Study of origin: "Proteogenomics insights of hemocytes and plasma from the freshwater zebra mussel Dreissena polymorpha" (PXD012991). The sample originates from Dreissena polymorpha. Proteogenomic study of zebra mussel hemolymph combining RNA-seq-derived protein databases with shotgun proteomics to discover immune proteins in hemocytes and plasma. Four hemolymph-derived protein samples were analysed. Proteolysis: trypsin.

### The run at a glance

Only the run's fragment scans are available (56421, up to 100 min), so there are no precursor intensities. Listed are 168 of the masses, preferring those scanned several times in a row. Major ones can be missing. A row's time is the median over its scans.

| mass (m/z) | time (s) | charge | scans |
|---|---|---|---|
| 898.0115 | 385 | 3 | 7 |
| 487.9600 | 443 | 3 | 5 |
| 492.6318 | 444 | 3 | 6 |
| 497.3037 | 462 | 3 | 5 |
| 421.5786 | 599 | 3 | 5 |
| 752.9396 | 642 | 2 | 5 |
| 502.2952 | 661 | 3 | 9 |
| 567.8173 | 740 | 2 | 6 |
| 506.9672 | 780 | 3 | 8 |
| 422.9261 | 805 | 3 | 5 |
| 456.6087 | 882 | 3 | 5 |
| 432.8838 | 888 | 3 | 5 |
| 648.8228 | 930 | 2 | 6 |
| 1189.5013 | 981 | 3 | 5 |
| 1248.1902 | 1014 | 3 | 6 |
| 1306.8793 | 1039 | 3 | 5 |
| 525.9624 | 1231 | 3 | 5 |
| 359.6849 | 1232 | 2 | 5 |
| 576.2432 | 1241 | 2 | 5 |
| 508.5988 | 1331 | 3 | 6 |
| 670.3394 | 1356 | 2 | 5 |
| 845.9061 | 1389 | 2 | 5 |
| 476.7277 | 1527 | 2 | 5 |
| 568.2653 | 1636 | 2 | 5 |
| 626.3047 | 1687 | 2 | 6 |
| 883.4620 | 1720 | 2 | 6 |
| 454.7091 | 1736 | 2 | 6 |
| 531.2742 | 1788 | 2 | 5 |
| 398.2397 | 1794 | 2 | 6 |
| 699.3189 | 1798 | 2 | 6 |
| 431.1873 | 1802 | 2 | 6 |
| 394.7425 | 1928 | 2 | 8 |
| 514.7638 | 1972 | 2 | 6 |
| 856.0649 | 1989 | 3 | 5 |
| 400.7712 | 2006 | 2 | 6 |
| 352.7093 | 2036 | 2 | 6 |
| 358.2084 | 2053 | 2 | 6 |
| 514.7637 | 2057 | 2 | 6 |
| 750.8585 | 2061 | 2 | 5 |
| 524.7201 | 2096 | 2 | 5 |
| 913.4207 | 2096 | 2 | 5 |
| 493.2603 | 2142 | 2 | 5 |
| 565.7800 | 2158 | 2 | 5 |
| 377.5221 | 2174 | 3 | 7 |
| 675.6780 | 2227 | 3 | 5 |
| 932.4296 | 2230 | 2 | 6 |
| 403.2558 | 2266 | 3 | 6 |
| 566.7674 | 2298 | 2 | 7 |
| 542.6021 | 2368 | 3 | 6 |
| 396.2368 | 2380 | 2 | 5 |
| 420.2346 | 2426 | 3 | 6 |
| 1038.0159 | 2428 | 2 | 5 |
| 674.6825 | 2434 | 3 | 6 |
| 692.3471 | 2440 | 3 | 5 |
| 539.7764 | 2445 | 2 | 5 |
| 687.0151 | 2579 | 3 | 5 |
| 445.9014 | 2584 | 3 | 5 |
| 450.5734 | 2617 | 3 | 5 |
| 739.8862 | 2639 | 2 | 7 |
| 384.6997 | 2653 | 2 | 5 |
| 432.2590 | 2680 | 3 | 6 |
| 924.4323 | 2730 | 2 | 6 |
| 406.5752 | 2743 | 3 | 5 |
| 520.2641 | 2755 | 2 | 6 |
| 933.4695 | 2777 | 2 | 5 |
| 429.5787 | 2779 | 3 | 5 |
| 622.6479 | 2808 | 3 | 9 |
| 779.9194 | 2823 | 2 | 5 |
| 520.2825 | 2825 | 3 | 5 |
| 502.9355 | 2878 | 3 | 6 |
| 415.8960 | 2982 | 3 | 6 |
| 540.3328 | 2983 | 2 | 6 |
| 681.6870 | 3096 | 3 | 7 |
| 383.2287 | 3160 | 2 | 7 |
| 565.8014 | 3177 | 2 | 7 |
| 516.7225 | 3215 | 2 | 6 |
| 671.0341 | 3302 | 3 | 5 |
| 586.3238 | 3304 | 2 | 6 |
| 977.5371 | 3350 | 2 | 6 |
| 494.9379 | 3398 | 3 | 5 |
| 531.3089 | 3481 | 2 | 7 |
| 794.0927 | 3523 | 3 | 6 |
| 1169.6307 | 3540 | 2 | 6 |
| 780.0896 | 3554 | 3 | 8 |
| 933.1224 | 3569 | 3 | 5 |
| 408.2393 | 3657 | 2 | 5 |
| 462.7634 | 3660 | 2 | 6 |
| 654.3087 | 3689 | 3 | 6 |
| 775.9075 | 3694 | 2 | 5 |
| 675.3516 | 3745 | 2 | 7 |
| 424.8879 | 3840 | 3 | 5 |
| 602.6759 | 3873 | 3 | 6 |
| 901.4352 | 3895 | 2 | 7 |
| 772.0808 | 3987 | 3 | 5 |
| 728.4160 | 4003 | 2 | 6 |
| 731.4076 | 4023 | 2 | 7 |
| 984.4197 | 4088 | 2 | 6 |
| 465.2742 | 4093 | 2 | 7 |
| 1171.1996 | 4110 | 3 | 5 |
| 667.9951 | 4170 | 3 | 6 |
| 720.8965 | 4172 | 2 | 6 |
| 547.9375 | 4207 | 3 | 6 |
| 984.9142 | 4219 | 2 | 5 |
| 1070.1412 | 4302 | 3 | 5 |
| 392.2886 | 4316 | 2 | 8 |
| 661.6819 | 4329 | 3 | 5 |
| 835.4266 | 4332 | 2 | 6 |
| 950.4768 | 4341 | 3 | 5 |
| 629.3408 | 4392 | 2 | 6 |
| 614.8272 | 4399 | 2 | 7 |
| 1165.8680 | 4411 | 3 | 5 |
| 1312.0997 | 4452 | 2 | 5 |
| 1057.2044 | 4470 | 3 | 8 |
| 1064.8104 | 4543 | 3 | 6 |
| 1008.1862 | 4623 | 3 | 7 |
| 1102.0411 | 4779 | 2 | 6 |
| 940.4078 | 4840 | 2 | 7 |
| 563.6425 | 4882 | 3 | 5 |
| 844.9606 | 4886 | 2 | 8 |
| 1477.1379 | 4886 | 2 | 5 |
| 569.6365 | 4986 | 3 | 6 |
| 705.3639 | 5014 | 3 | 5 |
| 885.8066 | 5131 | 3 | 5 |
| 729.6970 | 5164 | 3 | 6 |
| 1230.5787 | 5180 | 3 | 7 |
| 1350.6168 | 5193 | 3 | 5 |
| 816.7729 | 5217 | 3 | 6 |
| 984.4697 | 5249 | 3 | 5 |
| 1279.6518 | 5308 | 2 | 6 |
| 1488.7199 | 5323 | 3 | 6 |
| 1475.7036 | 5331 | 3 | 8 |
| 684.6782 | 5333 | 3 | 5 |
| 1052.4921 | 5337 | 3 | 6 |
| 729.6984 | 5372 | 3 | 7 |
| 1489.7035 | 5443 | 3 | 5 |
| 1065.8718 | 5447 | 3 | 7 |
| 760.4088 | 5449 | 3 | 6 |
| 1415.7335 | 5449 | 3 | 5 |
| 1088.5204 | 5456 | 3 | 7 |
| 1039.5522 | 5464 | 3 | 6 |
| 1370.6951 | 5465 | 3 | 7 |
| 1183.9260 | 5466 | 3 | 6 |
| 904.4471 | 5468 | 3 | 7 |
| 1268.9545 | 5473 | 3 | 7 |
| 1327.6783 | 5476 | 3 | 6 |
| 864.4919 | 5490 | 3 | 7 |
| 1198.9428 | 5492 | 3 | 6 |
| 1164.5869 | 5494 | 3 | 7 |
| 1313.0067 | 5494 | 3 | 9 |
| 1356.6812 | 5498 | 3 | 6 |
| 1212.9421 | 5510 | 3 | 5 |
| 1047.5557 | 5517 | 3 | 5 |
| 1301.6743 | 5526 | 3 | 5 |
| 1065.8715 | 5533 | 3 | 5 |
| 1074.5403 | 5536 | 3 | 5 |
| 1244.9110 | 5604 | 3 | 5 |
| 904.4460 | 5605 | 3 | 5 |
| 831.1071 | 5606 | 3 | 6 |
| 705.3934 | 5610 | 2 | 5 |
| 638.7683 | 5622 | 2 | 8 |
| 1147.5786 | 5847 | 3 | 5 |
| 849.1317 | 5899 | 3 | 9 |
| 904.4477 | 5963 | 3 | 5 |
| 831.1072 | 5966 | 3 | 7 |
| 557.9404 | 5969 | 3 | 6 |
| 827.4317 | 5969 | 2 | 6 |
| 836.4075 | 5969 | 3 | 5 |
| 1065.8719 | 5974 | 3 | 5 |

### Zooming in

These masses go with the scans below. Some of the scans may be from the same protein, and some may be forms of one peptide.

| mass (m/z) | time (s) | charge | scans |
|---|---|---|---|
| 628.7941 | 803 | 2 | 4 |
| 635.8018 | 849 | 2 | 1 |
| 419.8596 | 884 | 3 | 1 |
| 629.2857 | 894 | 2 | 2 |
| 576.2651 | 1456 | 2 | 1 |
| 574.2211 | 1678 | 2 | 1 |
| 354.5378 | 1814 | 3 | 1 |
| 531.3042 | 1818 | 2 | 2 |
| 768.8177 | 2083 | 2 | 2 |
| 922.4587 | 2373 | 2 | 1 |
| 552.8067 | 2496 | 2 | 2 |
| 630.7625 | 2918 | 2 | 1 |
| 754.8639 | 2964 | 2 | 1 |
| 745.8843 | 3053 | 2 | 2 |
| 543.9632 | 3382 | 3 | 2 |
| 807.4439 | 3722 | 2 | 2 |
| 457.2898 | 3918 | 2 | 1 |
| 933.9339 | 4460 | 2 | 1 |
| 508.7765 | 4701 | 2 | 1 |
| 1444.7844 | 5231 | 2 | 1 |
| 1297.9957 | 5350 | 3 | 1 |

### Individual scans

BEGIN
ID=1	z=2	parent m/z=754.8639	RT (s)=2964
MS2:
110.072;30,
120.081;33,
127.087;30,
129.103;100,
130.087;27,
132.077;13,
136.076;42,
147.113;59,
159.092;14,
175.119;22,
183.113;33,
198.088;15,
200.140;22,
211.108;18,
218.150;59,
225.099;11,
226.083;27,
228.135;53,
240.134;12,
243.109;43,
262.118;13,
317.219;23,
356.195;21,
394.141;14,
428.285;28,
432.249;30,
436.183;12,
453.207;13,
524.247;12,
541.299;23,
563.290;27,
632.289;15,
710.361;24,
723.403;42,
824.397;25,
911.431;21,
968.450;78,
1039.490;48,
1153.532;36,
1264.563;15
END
Interpretation: LNQNAGSNFMDVAK (0.99)
Fragment matches: [(120.081, "imm(F)"), (129.103, "y1-H2O"), (130.087, "y1-NH3"), (147.113, "y1"), (200.140, "a2"), (211.108, "b2-NH3"), (218.150, "y2"), (228.135, "b2"), (243.109, "int NQ"), (262.118, "int NF"), (317.219, "y3"), (356.195, "b3"), (394.141, "int FMD"), (432.249, "y4"), (453.207, "b4-NH3"), (524.247, "b5-NH3"), (563.290, "y5"), (632.289, "y12-H2O(2+)"), (710.361, "y6"), (824.397, "y7"), (911.431, "y8"), (968.450, "y9"), (1039.490, "y10"), (1153.532, "y11"), (1264.563, "y12-NH3")]

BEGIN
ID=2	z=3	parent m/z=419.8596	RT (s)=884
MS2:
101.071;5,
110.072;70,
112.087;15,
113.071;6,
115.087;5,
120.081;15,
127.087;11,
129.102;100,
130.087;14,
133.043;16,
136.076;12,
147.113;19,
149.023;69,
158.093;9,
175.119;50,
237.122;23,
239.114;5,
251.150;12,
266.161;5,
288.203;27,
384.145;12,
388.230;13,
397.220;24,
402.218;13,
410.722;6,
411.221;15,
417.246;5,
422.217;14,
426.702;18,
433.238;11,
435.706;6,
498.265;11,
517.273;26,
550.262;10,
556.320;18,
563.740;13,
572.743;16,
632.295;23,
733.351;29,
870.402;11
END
Interpretation: LGGC[Carbamidomethyl]HTN[Deamidated]EVNR (0.98)
Fragment matches: [(110.072, "imm(H)"), (112.087, "imm(R-NH3)"), (133.043, "imm(C(cam))"), (158.093, "y1-NH3"), (175.119, "y1"), (388.230, "y3"), (426.702, "y7-H2O(2+)"), (435.706, "y7(2+)"), (517.273, "y4"), (563.740, "y10-H2O(2+)"), (572.743, "y10(2+)"), (632.295, "y5"), (733.351, "y6"), (870.402, "y7")]

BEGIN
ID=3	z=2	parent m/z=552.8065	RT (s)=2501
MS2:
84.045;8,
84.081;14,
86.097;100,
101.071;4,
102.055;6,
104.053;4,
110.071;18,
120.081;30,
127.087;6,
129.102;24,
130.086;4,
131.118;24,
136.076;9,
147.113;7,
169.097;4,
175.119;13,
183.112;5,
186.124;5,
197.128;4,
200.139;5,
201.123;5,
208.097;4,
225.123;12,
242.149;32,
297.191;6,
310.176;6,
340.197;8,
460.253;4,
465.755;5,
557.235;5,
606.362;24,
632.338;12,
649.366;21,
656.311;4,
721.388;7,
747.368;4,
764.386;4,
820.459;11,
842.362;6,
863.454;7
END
Interpretation: IQVDPAK[Carbamyl]YK (0.85)
Fragment matches: [(84.045, "imm(Q-NH3)"), (84.081, "imm(K-NH3)"), (86.097, "imm(L/I)"), (101.071, "imm(Q)"), (129.102, "y1-H2O"), (130.086, "y1-NH3"), (136.076, "imm(Y)"), (147.113, "y1"), (169.097, "int PA"), (225.123, "b2-NH3"), (242.149, "b2"), (310.176, "y2"), (340.197, "int PAK[Carbamyl]"), (632.338, "y5-NH3"), (649.366, "y5"), (747.368, "y6-NH3"), (764.386, "y6"), (863.454, "y7")]

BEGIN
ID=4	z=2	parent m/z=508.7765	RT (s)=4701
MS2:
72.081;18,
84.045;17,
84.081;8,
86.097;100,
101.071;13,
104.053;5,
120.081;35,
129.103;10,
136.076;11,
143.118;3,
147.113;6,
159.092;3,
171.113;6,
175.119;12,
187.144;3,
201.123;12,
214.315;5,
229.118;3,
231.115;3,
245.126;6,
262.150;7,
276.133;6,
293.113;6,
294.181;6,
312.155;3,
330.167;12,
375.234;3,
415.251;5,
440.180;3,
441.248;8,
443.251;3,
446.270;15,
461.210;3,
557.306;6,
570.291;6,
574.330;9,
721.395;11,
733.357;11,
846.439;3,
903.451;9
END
Interpretation: LGLYEFFK (0.99)
Fragment matches: [(84.045, "imm(E-H2O)"), (84.081, "imm(K-NH3)"), (86.097, "imm(L/I)"), (120.081, "imm(F)"), (129.103, "y1-H2O"), (136.076, "imm(Y)"), (143.118, "a2"), (147.113, "y1"), (171.113, "b2"), (293.113, "int YE"), (294.181, "y2"), (440.180, "int YEF"), (441.248, "y3"), (570.291, "y4"), (733.357, "y5"), (846.439, "y6")]

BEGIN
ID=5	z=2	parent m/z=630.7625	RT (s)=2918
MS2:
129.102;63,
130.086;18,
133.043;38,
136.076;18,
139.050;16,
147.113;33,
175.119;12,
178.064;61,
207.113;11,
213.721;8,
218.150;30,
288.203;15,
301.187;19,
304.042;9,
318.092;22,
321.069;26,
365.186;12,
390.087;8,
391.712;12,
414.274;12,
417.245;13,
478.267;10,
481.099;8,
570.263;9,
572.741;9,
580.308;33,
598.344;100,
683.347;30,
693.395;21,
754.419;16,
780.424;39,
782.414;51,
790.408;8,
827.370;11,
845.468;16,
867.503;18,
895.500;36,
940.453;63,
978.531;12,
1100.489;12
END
Interpretation: C[Carbamidomethyl]C[Carbamidomethyl]C[Carbamidomethyl]SLYERL (0.99)
Fragment matches: [(133.043, "a1"), (136.076, "imm(Y)"), (288.203, "y2"), (321.069, "b2"), (417.245, "y3"), (481.099, "b3"), (580.308, "y4"), (693.395, "y5"), (780.424, "y6"), (940.453, "y7"), (1100.489, "y8")]

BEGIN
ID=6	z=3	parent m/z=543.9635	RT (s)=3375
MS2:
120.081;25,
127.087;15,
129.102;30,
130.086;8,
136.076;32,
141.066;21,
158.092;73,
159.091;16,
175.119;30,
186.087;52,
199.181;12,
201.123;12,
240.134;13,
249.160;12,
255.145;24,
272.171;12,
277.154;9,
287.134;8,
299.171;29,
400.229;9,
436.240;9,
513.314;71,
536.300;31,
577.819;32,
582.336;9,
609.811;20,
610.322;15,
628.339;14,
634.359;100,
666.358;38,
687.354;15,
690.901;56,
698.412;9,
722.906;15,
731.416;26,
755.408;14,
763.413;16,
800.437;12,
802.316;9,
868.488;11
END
Interpretation: NAILM[Oxidation]SLSRN[Deamidated]GLAPR (0.98)
Fragment matches: [(158.092, "a2"), (175.119, "y1"), (186.087, "b2"), (201.123, "int SL"), (255.145, "y2-NH3"), (272.171, "y2"), (299.171, "b3"), (436.240, "y8(2+)"), (513.314, "y5"), (536.300, "y10(2+)"), (577.819, "y11-CH4SO(2+)"), (609.811, "y11(2+)"), (628.339, "y6"), (634.359, "y12-CH4SO(2+)"), (666.358, "y12(2+)"), (690.901, "y13-CH4SO(2+)"), (722.906, "y13(2+)")]

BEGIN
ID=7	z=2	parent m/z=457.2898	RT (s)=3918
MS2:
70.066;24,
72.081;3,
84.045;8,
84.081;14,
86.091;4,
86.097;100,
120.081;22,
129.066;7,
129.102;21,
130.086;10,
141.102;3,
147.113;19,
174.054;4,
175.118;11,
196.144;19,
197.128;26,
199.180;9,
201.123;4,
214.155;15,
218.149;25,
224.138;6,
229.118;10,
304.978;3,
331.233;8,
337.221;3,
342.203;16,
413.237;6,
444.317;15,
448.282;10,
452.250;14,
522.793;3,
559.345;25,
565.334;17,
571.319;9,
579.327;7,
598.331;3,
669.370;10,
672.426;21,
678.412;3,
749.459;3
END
Interpretation: QIIDLLAK (0.99)
Fragment matches: [(84.045, "imm(Q-NH3)"), (84.081, "imm(K-NH3)"), (86.097, "imm(L/I)"), (129.102, "y1-H2O"), (130.086, "y1-NH3"), (147.113, "y1"), (201.123, "y2-NH3"), (214.155, "a2"), (218.149, "y2"), (224.138, "b2-H2O"), (229.118, "int ID"), (331.233, "y3"), (337.221, "b3-H2O"), (342.203, "int IID"), (413.237, "int DLLA"), (444.317, "y4"), (448.282, "parent-H2O(2+)"), (452.250, "b4-H2O"), (559.345, "y5"), (565.334, "b5-H2O"), (672.426, "y6"), (678.412, "b6-H2O"), (749.459, "b7-H2O")]

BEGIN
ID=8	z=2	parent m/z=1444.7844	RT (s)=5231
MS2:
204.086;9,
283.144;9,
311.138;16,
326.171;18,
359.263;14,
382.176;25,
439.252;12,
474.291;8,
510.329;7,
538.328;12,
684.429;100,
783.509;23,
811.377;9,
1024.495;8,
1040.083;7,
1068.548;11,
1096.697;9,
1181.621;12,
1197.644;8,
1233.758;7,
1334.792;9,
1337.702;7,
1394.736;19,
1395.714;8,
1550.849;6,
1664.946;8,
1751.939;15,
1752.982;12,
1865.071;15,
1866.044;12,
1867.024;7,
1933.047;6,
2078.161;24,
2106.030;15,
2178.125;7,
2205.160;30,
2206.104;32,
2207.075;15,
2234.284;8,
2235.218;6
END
Interpretation: YFALC[Carbamidomethyl]GVGGVLSC[Carbamidomethyl]GLTHTLVVPLDLVK (0.90)
Fragment matches: [(283.144, "a2"), (311.138, "b2"), (326.171, "int PLD"), (359.263, "y3"), (382.176, "b3"), (439.252, "int PLDL"), (474.291, "y4"), (684.429, "y6"), (783.509, "y7"), (811.377, "b7"), (1024.495, "b10"), (1096.697, "y10"), (1197.644, "y23(2+)"), (1233.758, "y11"), (1334.792, "y12"), (1664.946, "y15"), (1751.939, "y16"), (1865.071, "y17"), (2078.161, "y20"), (2106.030, "b20"), (2205.160, "b21"), (2234.284, "y22")]

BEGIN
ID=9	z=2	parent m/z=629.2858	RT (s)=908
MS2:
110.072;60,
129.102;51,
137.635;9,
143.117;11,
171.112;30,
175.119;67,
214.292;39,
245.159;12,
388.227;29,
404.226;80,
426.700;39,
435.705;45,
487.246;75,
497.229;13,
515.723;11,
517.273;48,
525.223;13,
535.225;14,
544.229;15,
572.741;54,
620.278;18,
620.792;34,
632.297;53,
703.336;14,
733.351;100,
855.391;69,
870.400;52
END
The same neutral mass as scan 2, at another charge and at about the same time. Recurring here: that scan's y1, y3, y4, y5, y6, y7, y7(2+) and y10(2+).
Interpretation: LGGC[Carbamidomethyl]HTN[Deamidated]EVNR (0.95)
Fragment matches: [(110.072, "imm(H)"), (143.117, "a2"), (171.112, "b2"), (175.119, "y1"), (388.227, "y3"), (426.700, "y7-H2O(2+)"), (435.705, "y7(2+)"), (497.229, "a5"), (515.723, "y8(2+)"), (517.273, "y4"), (525.223, "b5"), (535.225, "y9-H2O(2+)"), (544.229, "y9(2+)"), (572.741, "y10(2+)"), (620.278, "parent-H2O(2+)"), (632.297, "y5"), (733.351, "y6"), (870.400, "y7")]

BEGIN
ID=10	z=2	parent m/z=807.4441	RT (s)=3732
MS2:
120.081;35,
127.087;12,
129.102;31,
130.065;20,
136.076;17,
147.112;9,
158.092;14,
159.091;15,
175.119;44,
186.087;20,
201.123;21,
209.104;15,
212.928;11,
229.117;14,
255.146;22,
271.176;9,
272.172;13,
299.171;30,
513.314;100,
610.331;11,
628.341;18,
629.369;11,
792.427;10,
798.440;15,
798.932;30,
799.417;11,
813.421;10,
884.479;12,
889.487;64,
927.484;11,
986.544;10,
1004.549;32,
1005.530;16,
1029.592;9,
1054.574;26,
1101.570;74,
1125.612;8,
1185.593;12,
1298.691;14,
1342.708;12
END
Against scan 6, this peptide measures about 16.00 Da lighter. Recurring here: scan 6's b2, b3, y1, y2, y5 and y6.
Interpretation: NAILMSLSRN[Deamidated]GLAPR (0.90)
Fragment matches: [(158.092, "a2"), (175.119, "y1"), (186.087, "b2"), (201.123, "int SL"), (255.146, "y2-NH3"), (271.176, "a3"), (272.172, "y2"), (299.171, "b3"), (513.314, "y5"), (628.341, "y6"), (798.440, "parent-H2O(2+)"), (798.932, "parent-NH3(2+)"), (813.421, "b8-NH3"), (986.544, "b9"), (1101.570, "b10"), (1185.593, "y11-NH3"), (1298.691, "y12-NH3"), (1342.708, "b13")]

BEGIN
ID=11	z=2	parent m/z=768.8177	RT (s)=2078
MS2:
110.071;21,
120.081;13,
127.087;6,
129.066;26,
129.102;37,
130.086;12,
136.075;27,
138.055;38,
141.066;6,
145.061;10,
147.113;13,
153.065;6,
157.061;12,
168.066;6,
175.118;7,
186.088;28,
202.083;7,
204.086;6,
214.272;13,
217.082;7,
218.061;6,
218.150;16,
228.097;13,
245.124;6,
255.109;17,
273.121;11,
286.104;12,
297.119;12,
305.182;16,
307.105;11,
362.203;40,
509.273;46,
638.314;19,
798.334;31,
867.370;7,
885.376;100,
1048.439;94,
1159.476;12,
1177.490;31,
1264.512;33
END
Interpretation: AGGSSEYSC[Carbamidomethyl]EFGSAK (0.99)
Fragment matches: [(120.081, "imm(F)"), (129.066, "b2"), (129.102, "y1-H2O"), (130.086, "y1-NH3"), (136.075, "imm(Y)"), (145.061, "int GS"), (147.113, "y1"), (186.088, "b3"), (202.083, "int GGS"), (217.082, "int SE"), (218.150, "y2"), (245.124, "a4"), (255.109, "b4-H2O"), (273.121, "b4"), (305.182, "y3"), (362.203, "y4"), (509.273, "y5"), (638.314, "y6"), (867.370, "y8-H2O"), (885.376, "y8"), (1048.439, "y9"), (1159.476, "y10-H2O"), (1177.490, "y10"), (1264.512, "y11")]

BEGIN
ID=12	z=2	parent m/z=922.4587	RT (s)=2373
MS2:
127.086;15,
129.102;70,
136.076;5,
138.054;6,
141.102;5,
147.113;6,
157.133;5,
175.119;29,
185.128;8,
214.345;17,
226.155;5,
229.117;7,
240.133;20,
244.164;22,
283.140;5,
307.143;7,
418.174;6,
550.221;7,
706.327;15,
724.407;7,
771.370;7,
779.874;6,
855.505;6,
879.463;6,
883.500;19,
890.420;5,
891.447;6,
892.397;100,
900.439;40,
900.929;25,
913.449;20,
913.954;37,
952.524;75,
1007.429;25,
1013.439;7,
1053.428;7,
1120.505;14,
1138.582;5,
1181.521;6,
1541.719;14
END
Interpretation: ALTPANRLN[Deamidated]GEGGLC[Carbamidomethyl]GSR (0.90)
Fragment matches: [(157.133, "a2"), (175.119, "y1"), (185.128, "b2"), (229.117, "int LN[Deamidated]"), (283.140, "int PAN"), (418.174, "int LC[Carbamidomethyl]GS"), (706.327, "y7"), (724.407, "b7"), (771.370, "y15-NH3(2+)"), (779.874, "y15(2+)"), (892.397, "y9"), (913.449, "parent-H2O(2+)"), (913.954, "parent-NH3(2+)"), (952.524, "b9"), (1007.429, "y10"), (1120.505, "y11"), (1138.582, "b11"), (1541.719, "y15-NH3")]

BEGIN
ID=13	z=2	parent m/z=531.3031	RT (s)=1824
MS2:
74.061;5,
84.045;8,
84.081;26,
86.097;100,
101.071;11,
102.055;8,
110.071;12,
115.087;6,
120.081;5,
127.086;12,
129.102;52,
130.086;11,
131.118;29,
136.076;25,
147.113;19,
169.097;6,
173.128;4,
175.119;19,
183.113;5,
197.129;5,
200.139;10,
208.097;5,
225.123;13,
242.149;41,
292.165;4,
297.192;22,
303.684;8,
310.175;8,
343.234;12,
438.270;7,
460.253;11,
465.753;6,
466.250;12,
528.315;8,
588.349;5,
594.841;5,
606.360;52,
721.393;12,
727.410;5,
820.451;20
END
Relative to scan 3, the neutral mass is about 43.01 Da lighter. The peaks in common include that scan's b2, y1 and y2. Moved by the same mass: that scan's y5 to 606.360, y6 to 721.393, y7 to 820.451.
Interpretation: IQVDPAKYK (0.99)
Fragment matches: [(84.045, "imm(Q-NH3)"), (84.081, "imm(K-NH3)"), (86.097, "imm(L/I)"), (101.071, "imm(Q)"), (129.102, "y1-H2O"), (130.086, "y1-NH3"), (136.076, "imm(Y)"), (147.113, "y1"), (169.097, "int PA"), (200.139, "int AK"), (225.123, "b2-NH3"), (242.149, "b2"), (292.165, "y2-H2O"), (297.192, "int PAK"), (303.684, "y5(2+)"), (310.175, "y2"), (438.270, "y3"), (460.253, "int PAKY"), (465.753, "y8-H2O(2+)"), (466.250, "y8-NH3(2+)"), (606.360, "y5"), (721.393, "y6"), (820.451, "y7")]

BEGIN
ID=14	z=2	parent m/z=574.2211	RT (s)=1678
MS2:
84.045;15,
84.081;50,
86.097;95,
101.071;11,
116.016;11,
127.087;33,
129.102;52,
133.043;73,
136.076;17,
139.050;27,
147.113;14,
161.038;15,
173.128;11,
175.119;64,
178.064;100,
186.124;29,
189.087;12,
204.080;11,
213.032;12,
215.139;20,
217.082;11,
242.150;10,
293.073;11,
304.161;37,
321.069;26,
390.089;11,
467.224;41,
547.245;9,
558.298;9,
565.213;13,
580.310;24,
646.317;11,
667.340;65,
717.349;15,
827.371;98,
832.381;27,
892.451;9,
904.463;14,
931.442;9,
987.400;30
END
Compared with scan 5, the neutral mass is about 113.08 Da lighter. Shared peaks include that scan's b2. Moved by the same mass: scan 5's y2 to 175.119 (y1 here), y3 to 304.161 (y2 here), y4 to 467.224 (y3 here), y5 to 580.310 (y4 here), y6 to 667.340 (y5 here).
Interpretation: C[Carbamidomethyl]C[Carbamidomethyl]C[Carbamidomethyl]SLYER (0.99)
Fragment matches: [(84.045, "imm(E-H2O)"), (86.097, "imm(L/I)"), (133.043, "a1"), (136.076, "imm(Y)"), (175.119, "y1"), (293.073, "a2"), (304.161, "y2"), (321.069, "b2"), (467.224, "y3"), (565.213, "parent-H2O(2+)"), (580.310, "y4"), (667.340, "y5"), (827.371, "y6"), (987.400, "y7")]

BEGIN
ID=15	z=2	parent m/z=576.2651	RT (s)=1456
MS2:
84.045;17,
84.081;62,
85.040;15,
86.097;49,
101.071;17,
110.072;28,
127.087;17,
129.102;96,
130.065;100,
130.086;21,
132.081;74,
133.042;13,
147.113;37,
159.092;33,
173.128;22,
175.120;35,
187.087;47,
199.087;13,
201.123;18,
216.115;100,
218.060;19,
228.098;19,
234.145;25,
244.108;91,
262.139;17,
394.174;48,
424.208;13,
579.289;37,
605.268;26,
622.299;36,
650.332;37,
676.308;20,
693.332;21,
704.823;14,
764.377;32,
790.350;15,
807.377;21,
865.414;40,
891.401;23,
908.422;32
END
Interpretation: GWTNAGK[Carbamyl]C[Carbamidomethyl]SK (0.85)
Fragment matches: [(84.081, "imm(K-NH3)"), (129.102, "y1-H2O"), (130.086, "y1-NH3"), (133.042, "imm(C(cam))"), (147.113, "y1"), (159.092, "imm(W)"), (216.115, "a2"), (234.145, "y2"), (244.108, "b2"), (394.174, "y3"), (605.268, "y5-NH3"), (622.299, "y5"), (676.308, "y6-NH3"), (693.332, "y6"), (790.350, "y7-NH3"), (807.377, "y7"), (891.401, "y8-NH3"), (908.422, "y8")]

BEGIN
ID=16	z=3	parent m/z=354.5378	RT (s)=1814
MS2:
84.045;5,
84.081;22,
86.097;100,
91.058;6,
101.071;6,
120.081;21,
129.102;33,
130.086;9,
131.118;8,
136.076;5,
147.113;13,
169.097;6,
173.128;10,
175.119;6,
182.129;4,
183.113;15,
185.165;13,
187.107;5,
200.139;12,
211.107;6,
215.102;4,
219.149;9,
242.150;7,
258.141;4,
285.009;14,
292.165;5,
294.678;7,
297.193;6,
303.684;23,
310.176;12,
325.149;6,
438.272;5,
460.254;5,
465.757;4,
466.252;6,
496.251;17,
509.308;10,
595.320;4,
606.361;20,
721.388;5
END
Same neutral mass as scan 13, at another charge and at about the same time. The peaks in common include that scan's b2, y1, y2, y3, y5, y5(2+) and y6.
Interpretation: IQVDPAKYK (0.99)
Fragment matches: [(84.045, "imm(Q-NH3)"), (84.081, "imm(K-NH3)"), (86.097, "imm(L/I)"), (101.071, "imm(Q)"), (129.102, "y1-H2O"), (130.086, "y1-NH3"), (136.076, "imm(Y)"), (147.113, "y1"), (169.097, "int PA"), (187.107, "int VD-CO"), (200.139, "int AK"), (215.102, "int VD"), (242.150, "b2"), (292.165, "y2-H2O"), (297.193, "int PAK"), (303.684, "y5(2+)"), (310.176, "y2"), (438.272, "y3"), (460.254, "int PAKY"), (465.757, "y8-H2O(2+)"), (466.252, "y8-NH3(2+)"), (509.308, "y4"), (606.361, "y5"), (721.388, "y6")]

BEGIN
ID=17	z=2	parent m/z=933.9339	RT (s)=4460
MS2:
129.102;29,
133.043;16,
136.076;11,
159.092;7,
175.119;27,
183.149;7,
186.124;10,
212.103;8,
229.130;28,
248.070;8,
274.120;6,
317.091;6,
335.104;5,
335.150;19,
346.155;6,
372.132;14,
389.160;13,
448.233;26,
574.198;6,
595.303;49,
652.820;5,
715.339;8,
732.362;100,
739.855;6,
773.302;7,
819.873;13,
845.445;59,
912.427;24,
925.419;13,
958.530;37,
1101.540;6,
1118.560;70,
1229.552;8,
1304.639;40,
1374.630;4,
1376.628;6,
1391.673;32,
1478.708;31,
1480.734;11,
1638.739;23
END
Interpretation: GK[Carbamyl]C[Carbamidomethyl]SSWC[Carbamidomethyl]IIHFLC[Carbamidomethyl]R (0.85)
Fragment matches: [(133.043, "imm(C(cam))"), (159.092, "imm(W)"), (175.119, "y1"), (212.103, "b2-NH3"), (229.130, "b2"), (248.070, "int C[Carbamidomethyl]S"), (274.120, "int SW"), (317.091, "int C[Carbamidomethyl]SS-H2O"), (335.104, "int C[Carbamidomethyl]SS"), (335.150, "y2"), (372.132, "b3-NH3"), (389.160, "b3"), (448.233, "y3"), (595.303, "y4"), (652.820, "y9(2+)"), (715.339, "y5-NH3"), (732.362, "y5"), (739.855, "y11(2+)"), (819.873, "y12(2+)"), (845.445, "y6"), (925.419, "parent-NH3(2+)"), (958.530, "y7"), (1101.540, "y8-NH3"), (1118.560, "y8"), (1304.639, "y9"), (1391.673, "y10"), (1478.708, "y11"), (1638.739, "y12")]

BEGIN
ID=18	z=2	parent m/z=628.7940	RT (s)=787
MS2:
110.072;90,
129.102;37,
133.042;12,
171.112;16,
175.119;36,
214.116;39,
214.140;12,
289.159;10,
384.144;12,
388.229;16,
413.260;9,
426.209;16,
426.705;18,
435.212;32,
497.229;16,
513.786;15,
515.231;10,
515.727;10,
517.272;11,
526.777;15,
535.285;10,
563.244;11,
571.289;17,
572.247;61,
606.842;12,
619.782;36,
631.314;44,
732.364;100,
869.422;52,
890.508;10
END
Against scan 2, this peptide measures about 0.98 Da lighter. The peaks in common include scan 2's y1, y3 and y4. Moved by the same mass, divided by the ion's charge: that scan's y5 to 631.314, y6 to 732.364, y7 to 869.422, y7(2+) to 435.212, y10(2+) to 572.247.
Interpretation: LGGC[Carbamidomethyl]HTNEVNR (0.99)
Fragment matches: [(110.072, "imm(H)"), (133.042, "imm(C(cam))"), (171.112, "b2"), (175.119, "y1"), (214.116, "int VN"), (289.159, "y2"), (388.229, "y3"), (426.209, "y7-H2O(2+)"), (426.705, "y7-NH3(2+)"), (435.212, "y7(2+)"), (515.231, "y8(2+)"), (517.272, "y4"), (563.244, "y10-H2O(2+)"), (572.247, "y10(2+)"), (619.782, "parent-H2O(2+)"), (631.314, "y5"), (732.364, "y6"), (869.422, "y7")]

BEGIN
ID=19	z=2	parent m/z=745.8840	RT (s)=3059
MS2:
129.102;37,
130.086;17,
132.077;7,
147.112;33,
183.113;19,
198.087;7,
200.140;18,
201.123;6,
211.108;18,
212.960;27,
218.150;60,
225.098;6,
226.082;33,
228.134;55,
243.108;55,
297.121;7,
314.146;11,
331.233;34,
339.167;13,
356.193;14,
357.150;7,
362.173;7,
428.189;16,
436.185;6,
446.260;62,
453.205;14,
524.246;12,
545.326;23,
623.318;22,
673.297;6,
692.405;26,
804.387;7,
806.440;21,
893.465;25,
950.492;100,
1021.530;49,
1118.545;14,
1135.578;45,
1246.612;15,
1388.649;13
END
Interpretation: LNQNAGSNFVDIAK (0.99)
Fragment matches: [(129.102, "y1-H2O"), (130.086, "y1-NH3"), (147.112, "y1"), (200.140, "a2"), (201.123, "y2-NH3"), (211.108, "b2-NH3"), (218.150, "y2"), (228.134, "b2"), (243.108, "int NQ"), (314.146, "int QNA"), (331.233, "y3"), (339.167, "b3-NH3"), (356.193, "b3"), (357.150, "int NQN"), (362.173, "int FVD"), (428.189, "int NQNA"), (446.260, "y4"), (453.205, "b4-NH3"), (524.246, "b5-NH3"), (545.326, "y5"), (623.318, "y12-H2O(2+)"), (806.440, "y7"), (893.465, "y8"), (950.492, "y9"), (1021.530, "y10"), (1118.545, "y11-NH3"), (1135.578, "y11"), (1246.612, "y12-NH3")]

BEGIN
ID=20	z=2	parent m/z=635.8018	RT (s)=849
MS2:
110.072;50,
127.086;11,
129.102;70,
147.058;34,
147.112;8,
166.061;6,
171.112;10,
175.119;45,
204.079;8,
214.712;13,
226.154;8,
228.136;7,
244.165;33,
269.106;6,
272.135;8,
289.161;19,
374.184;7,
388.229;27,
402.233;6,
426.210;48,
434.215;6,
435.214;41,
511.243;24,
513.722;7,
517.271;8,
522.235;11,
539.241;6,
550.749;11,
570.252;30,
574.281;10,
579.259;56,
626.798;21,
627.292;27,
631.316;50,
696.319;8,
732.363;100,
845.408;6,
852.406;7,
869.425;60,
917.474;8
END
Against scan 18, the neutral mass is about 14.02 Da heavier. The peaks in common include scan 18's y1, y2, y3, y4, y5, y6, y7 and y7(2+). Shifted by that mass, divided by the ion's charge: that scan's y8(2+) to 522.235, y10(2+) to 579.259.
Interpretation: LGGC[Propionamide]HTNEVNR (0.90)
Fragment matches: [(110.072, "imm(H)"), (171.112, "b2"), (175.119, "y1"), (228.136, "b3"), (272.135, "y2-NH3"), (289.161, "y2"), (388.229, "y3"), (426.210, "y7-H2O(2+)"), (435.214, "y7(2+)"), (511.243, "a5"), (513.722, "y8-NH3(2+)"), (517.271, "y4"), (522.235, "y8(2+)"), (539.241, "b5"), (550.749, "y9(2+)"), (570.252, "y10-H2O(2+)"), (579.259, "y10(2+)"), (626.798, "parent-H2O(2+)"), (627.292, "parent-NH3(2+)"), (631.316, "y5"), (732.363, "y6"), (852.406, "y7-NH3"), (869.425, "y7")]

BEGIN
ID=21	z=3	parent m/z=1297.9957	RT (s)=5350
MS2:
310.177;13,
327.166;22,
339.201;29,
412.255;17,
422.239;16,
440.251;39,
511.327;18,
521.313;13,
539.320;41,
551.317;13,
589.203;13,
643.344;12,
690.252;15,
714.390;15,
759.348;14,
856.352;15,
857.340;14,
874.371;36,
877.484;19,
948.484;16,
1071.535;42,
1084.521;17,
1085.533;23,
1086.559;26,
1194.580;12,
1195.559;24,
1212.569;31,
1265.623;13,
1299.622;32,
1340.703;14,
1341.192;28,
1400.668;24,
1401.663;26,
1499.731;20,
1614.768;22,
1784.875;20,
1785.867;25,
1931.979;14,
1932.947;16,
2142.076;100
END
Interpretation: IATC[Carbamidomethyl]ANQDPLQPTAGLVPLFGIDVWEHAYYLQYK (0.90)
Fragment matches: [(310.177, "y2"), (327.166, "int QPT"), (339.201, "int PLQ"), (440.251, "int LQPT"), (539.320, "int PTAGLV"), (551.317, "y4"), (643.344, "int PLFGID"), (714.390, "y5"), (759.348, "b7"), (856.352, "b8-H2O"), (857.340, "b8-NH3"), (874.371, "b8"), (948.484, "y7"), (1071.535, "y17(2+)"), (1084.521, "b10"), (1085.533, "y8"), (1194.580, "b11-H2O"), (1195.559, "b11-NH3"), (1212.569, "b11"), (1340.703, "y23(2+)"), (1400.668, "y10"), (1401.663, "y10 isotope"), (1499.731, "y11"), (1614.768, "y12"), (1784.875, "y14"), (1785.867, "y14 isotope"), (2142.076, "y17")]

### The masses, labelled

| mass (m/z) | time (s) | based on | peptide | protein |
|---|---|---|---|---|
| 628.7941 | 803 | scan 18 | LGGC[Carbamidomethyl]HTNEVNR | Uncharacterized protein (A0A9D4FAZ6) |
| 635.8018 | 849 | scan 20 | LGGC[Propionamide]HTNEVNR | Uncharacterized protein (A0A9D4FAZ6) |
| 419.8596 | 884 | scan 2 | LGGC[Carbamidomethyl]HTN[Deamidated]EVNR | Uncharacterized protein (A0A9D4FAZ6) |
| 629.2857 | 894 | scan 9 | LGGC[Carbamidomethyl]HTN[Deamidated]EVNR | Uncharacterized protein (A0A9D4FAZ6) |
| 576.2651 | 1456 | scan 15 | GWTNAGK[Carbamyl]C[Carbamidomethyl]SK | Uncharacterized protein (A0A9D4DCV8) |
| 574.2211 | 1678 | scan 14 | C[Carbamidomethyl]C[Carbamidomethyl]C[Carbamidomethyl]SLYER | Uncharacterized protein (A0A9D4E1G3) |
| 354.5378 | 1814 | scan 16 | IQVDPAKYK | Phosphate carrier protein, mitochondrial (A0A9D4MIA6) |
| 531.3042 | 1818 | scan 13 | IQVDPAKYK | Phosphate carrier protein, mitochondrial (A0A9D4MIA6) |
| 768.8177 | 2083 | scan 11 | AGGSSEYSC[Carbamidomethyl]EFGSAK | Phosphate carrier protein, mitochondrial (A0A9D4MIA6) |
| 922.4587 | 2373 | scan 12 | ALTPANRLN[Deamidated]GEGGLC[Carbamidomethyl]GSR | Uncharacterized protein (A0A9D4E1G3) |
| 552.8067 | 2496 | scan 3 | IQVDPAK[Carbamyl]YK | Phosphate carrier protein, mitochondrial (A0A9D4MIA6) |
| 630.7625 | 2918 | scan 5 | C[Carbamidomethyl]C[Carbamidomethyl]C[Carbamidomethyl]SLYERL | Uncharacterized protein (A0A9D4E1G3) |
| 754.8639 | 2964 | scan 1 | LNQNAGSNFMDVAK | a variant or close relative of Phosphate carrier protein, mitochondrial (A0A9D4MIA6) |
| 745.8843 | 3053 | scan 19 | LNQNAGSNFVDIAK | Phosphate carrier protein, mitochondrial (A0A9D4MIA6) |
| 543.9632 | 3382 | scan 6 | NAILM[Oxidation]SLSRN[Deamidated]GLAPR | Uncharacterized protein (A0A9D4E1G3) |
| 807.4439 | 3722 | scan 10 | NAILMSLSRN[Deamidated]GLAPR | Uncharacterized protein (A0A9D4E1G3) |
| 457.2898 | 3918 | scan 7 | QIIDLLAK | Uncharacterized protein (A0A9D4CRF1) |
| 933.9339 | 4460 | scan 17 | GK[Carbamyl]C[Carbamidomethyl]SSWC[Carbamidomethyl]IIHFLC[Carbamidomethyl]R | Uncharacterized protein (A0A9D4FAZ6) |
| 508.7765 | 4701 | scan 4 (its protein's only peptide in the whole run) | LGLYEFFK | G-patch domain-containing protein (A0A9D4E6G9) (rests on one peptide) |
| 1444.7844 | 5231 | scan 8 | YFALC[Carbamidomethyl]GVGGVLSC[Carbamidomethyl]GLTHTLVVPLDLVK | Phosphate carrier protein, mitochondrial (A0A9D4MIA6) |
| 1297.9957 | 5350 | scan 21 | IATC[Carbamidomethyl]ANQDPLQPTAGLVPLFGIDVWEHAYYLQYK | Superoxide dismutase (A0A9D4N6P8) |

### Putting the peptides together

- Scans 1, 3, 8, 11, 13, 16 and 19: 5 peptides of Phosphate carrier protein, mitochondrial (DPMN_000466, A0A9D4MIA6) or of its close relatives.
- Scans 2, 9, 17, 18 and 20: 2 peptides of Uncharacterized protein (DPMN_147992, A0A9D4FAZ6). These scans cover residues 102-126 of its 132 residues.
- Scans 5, 6, 10, 12 and 14: 4 peptides of Uncharacterized protein (DPMN_171593, A0A9D4E1G3). These scans cover residues 87-101, 148-165 and 272-280 of its 280 residues.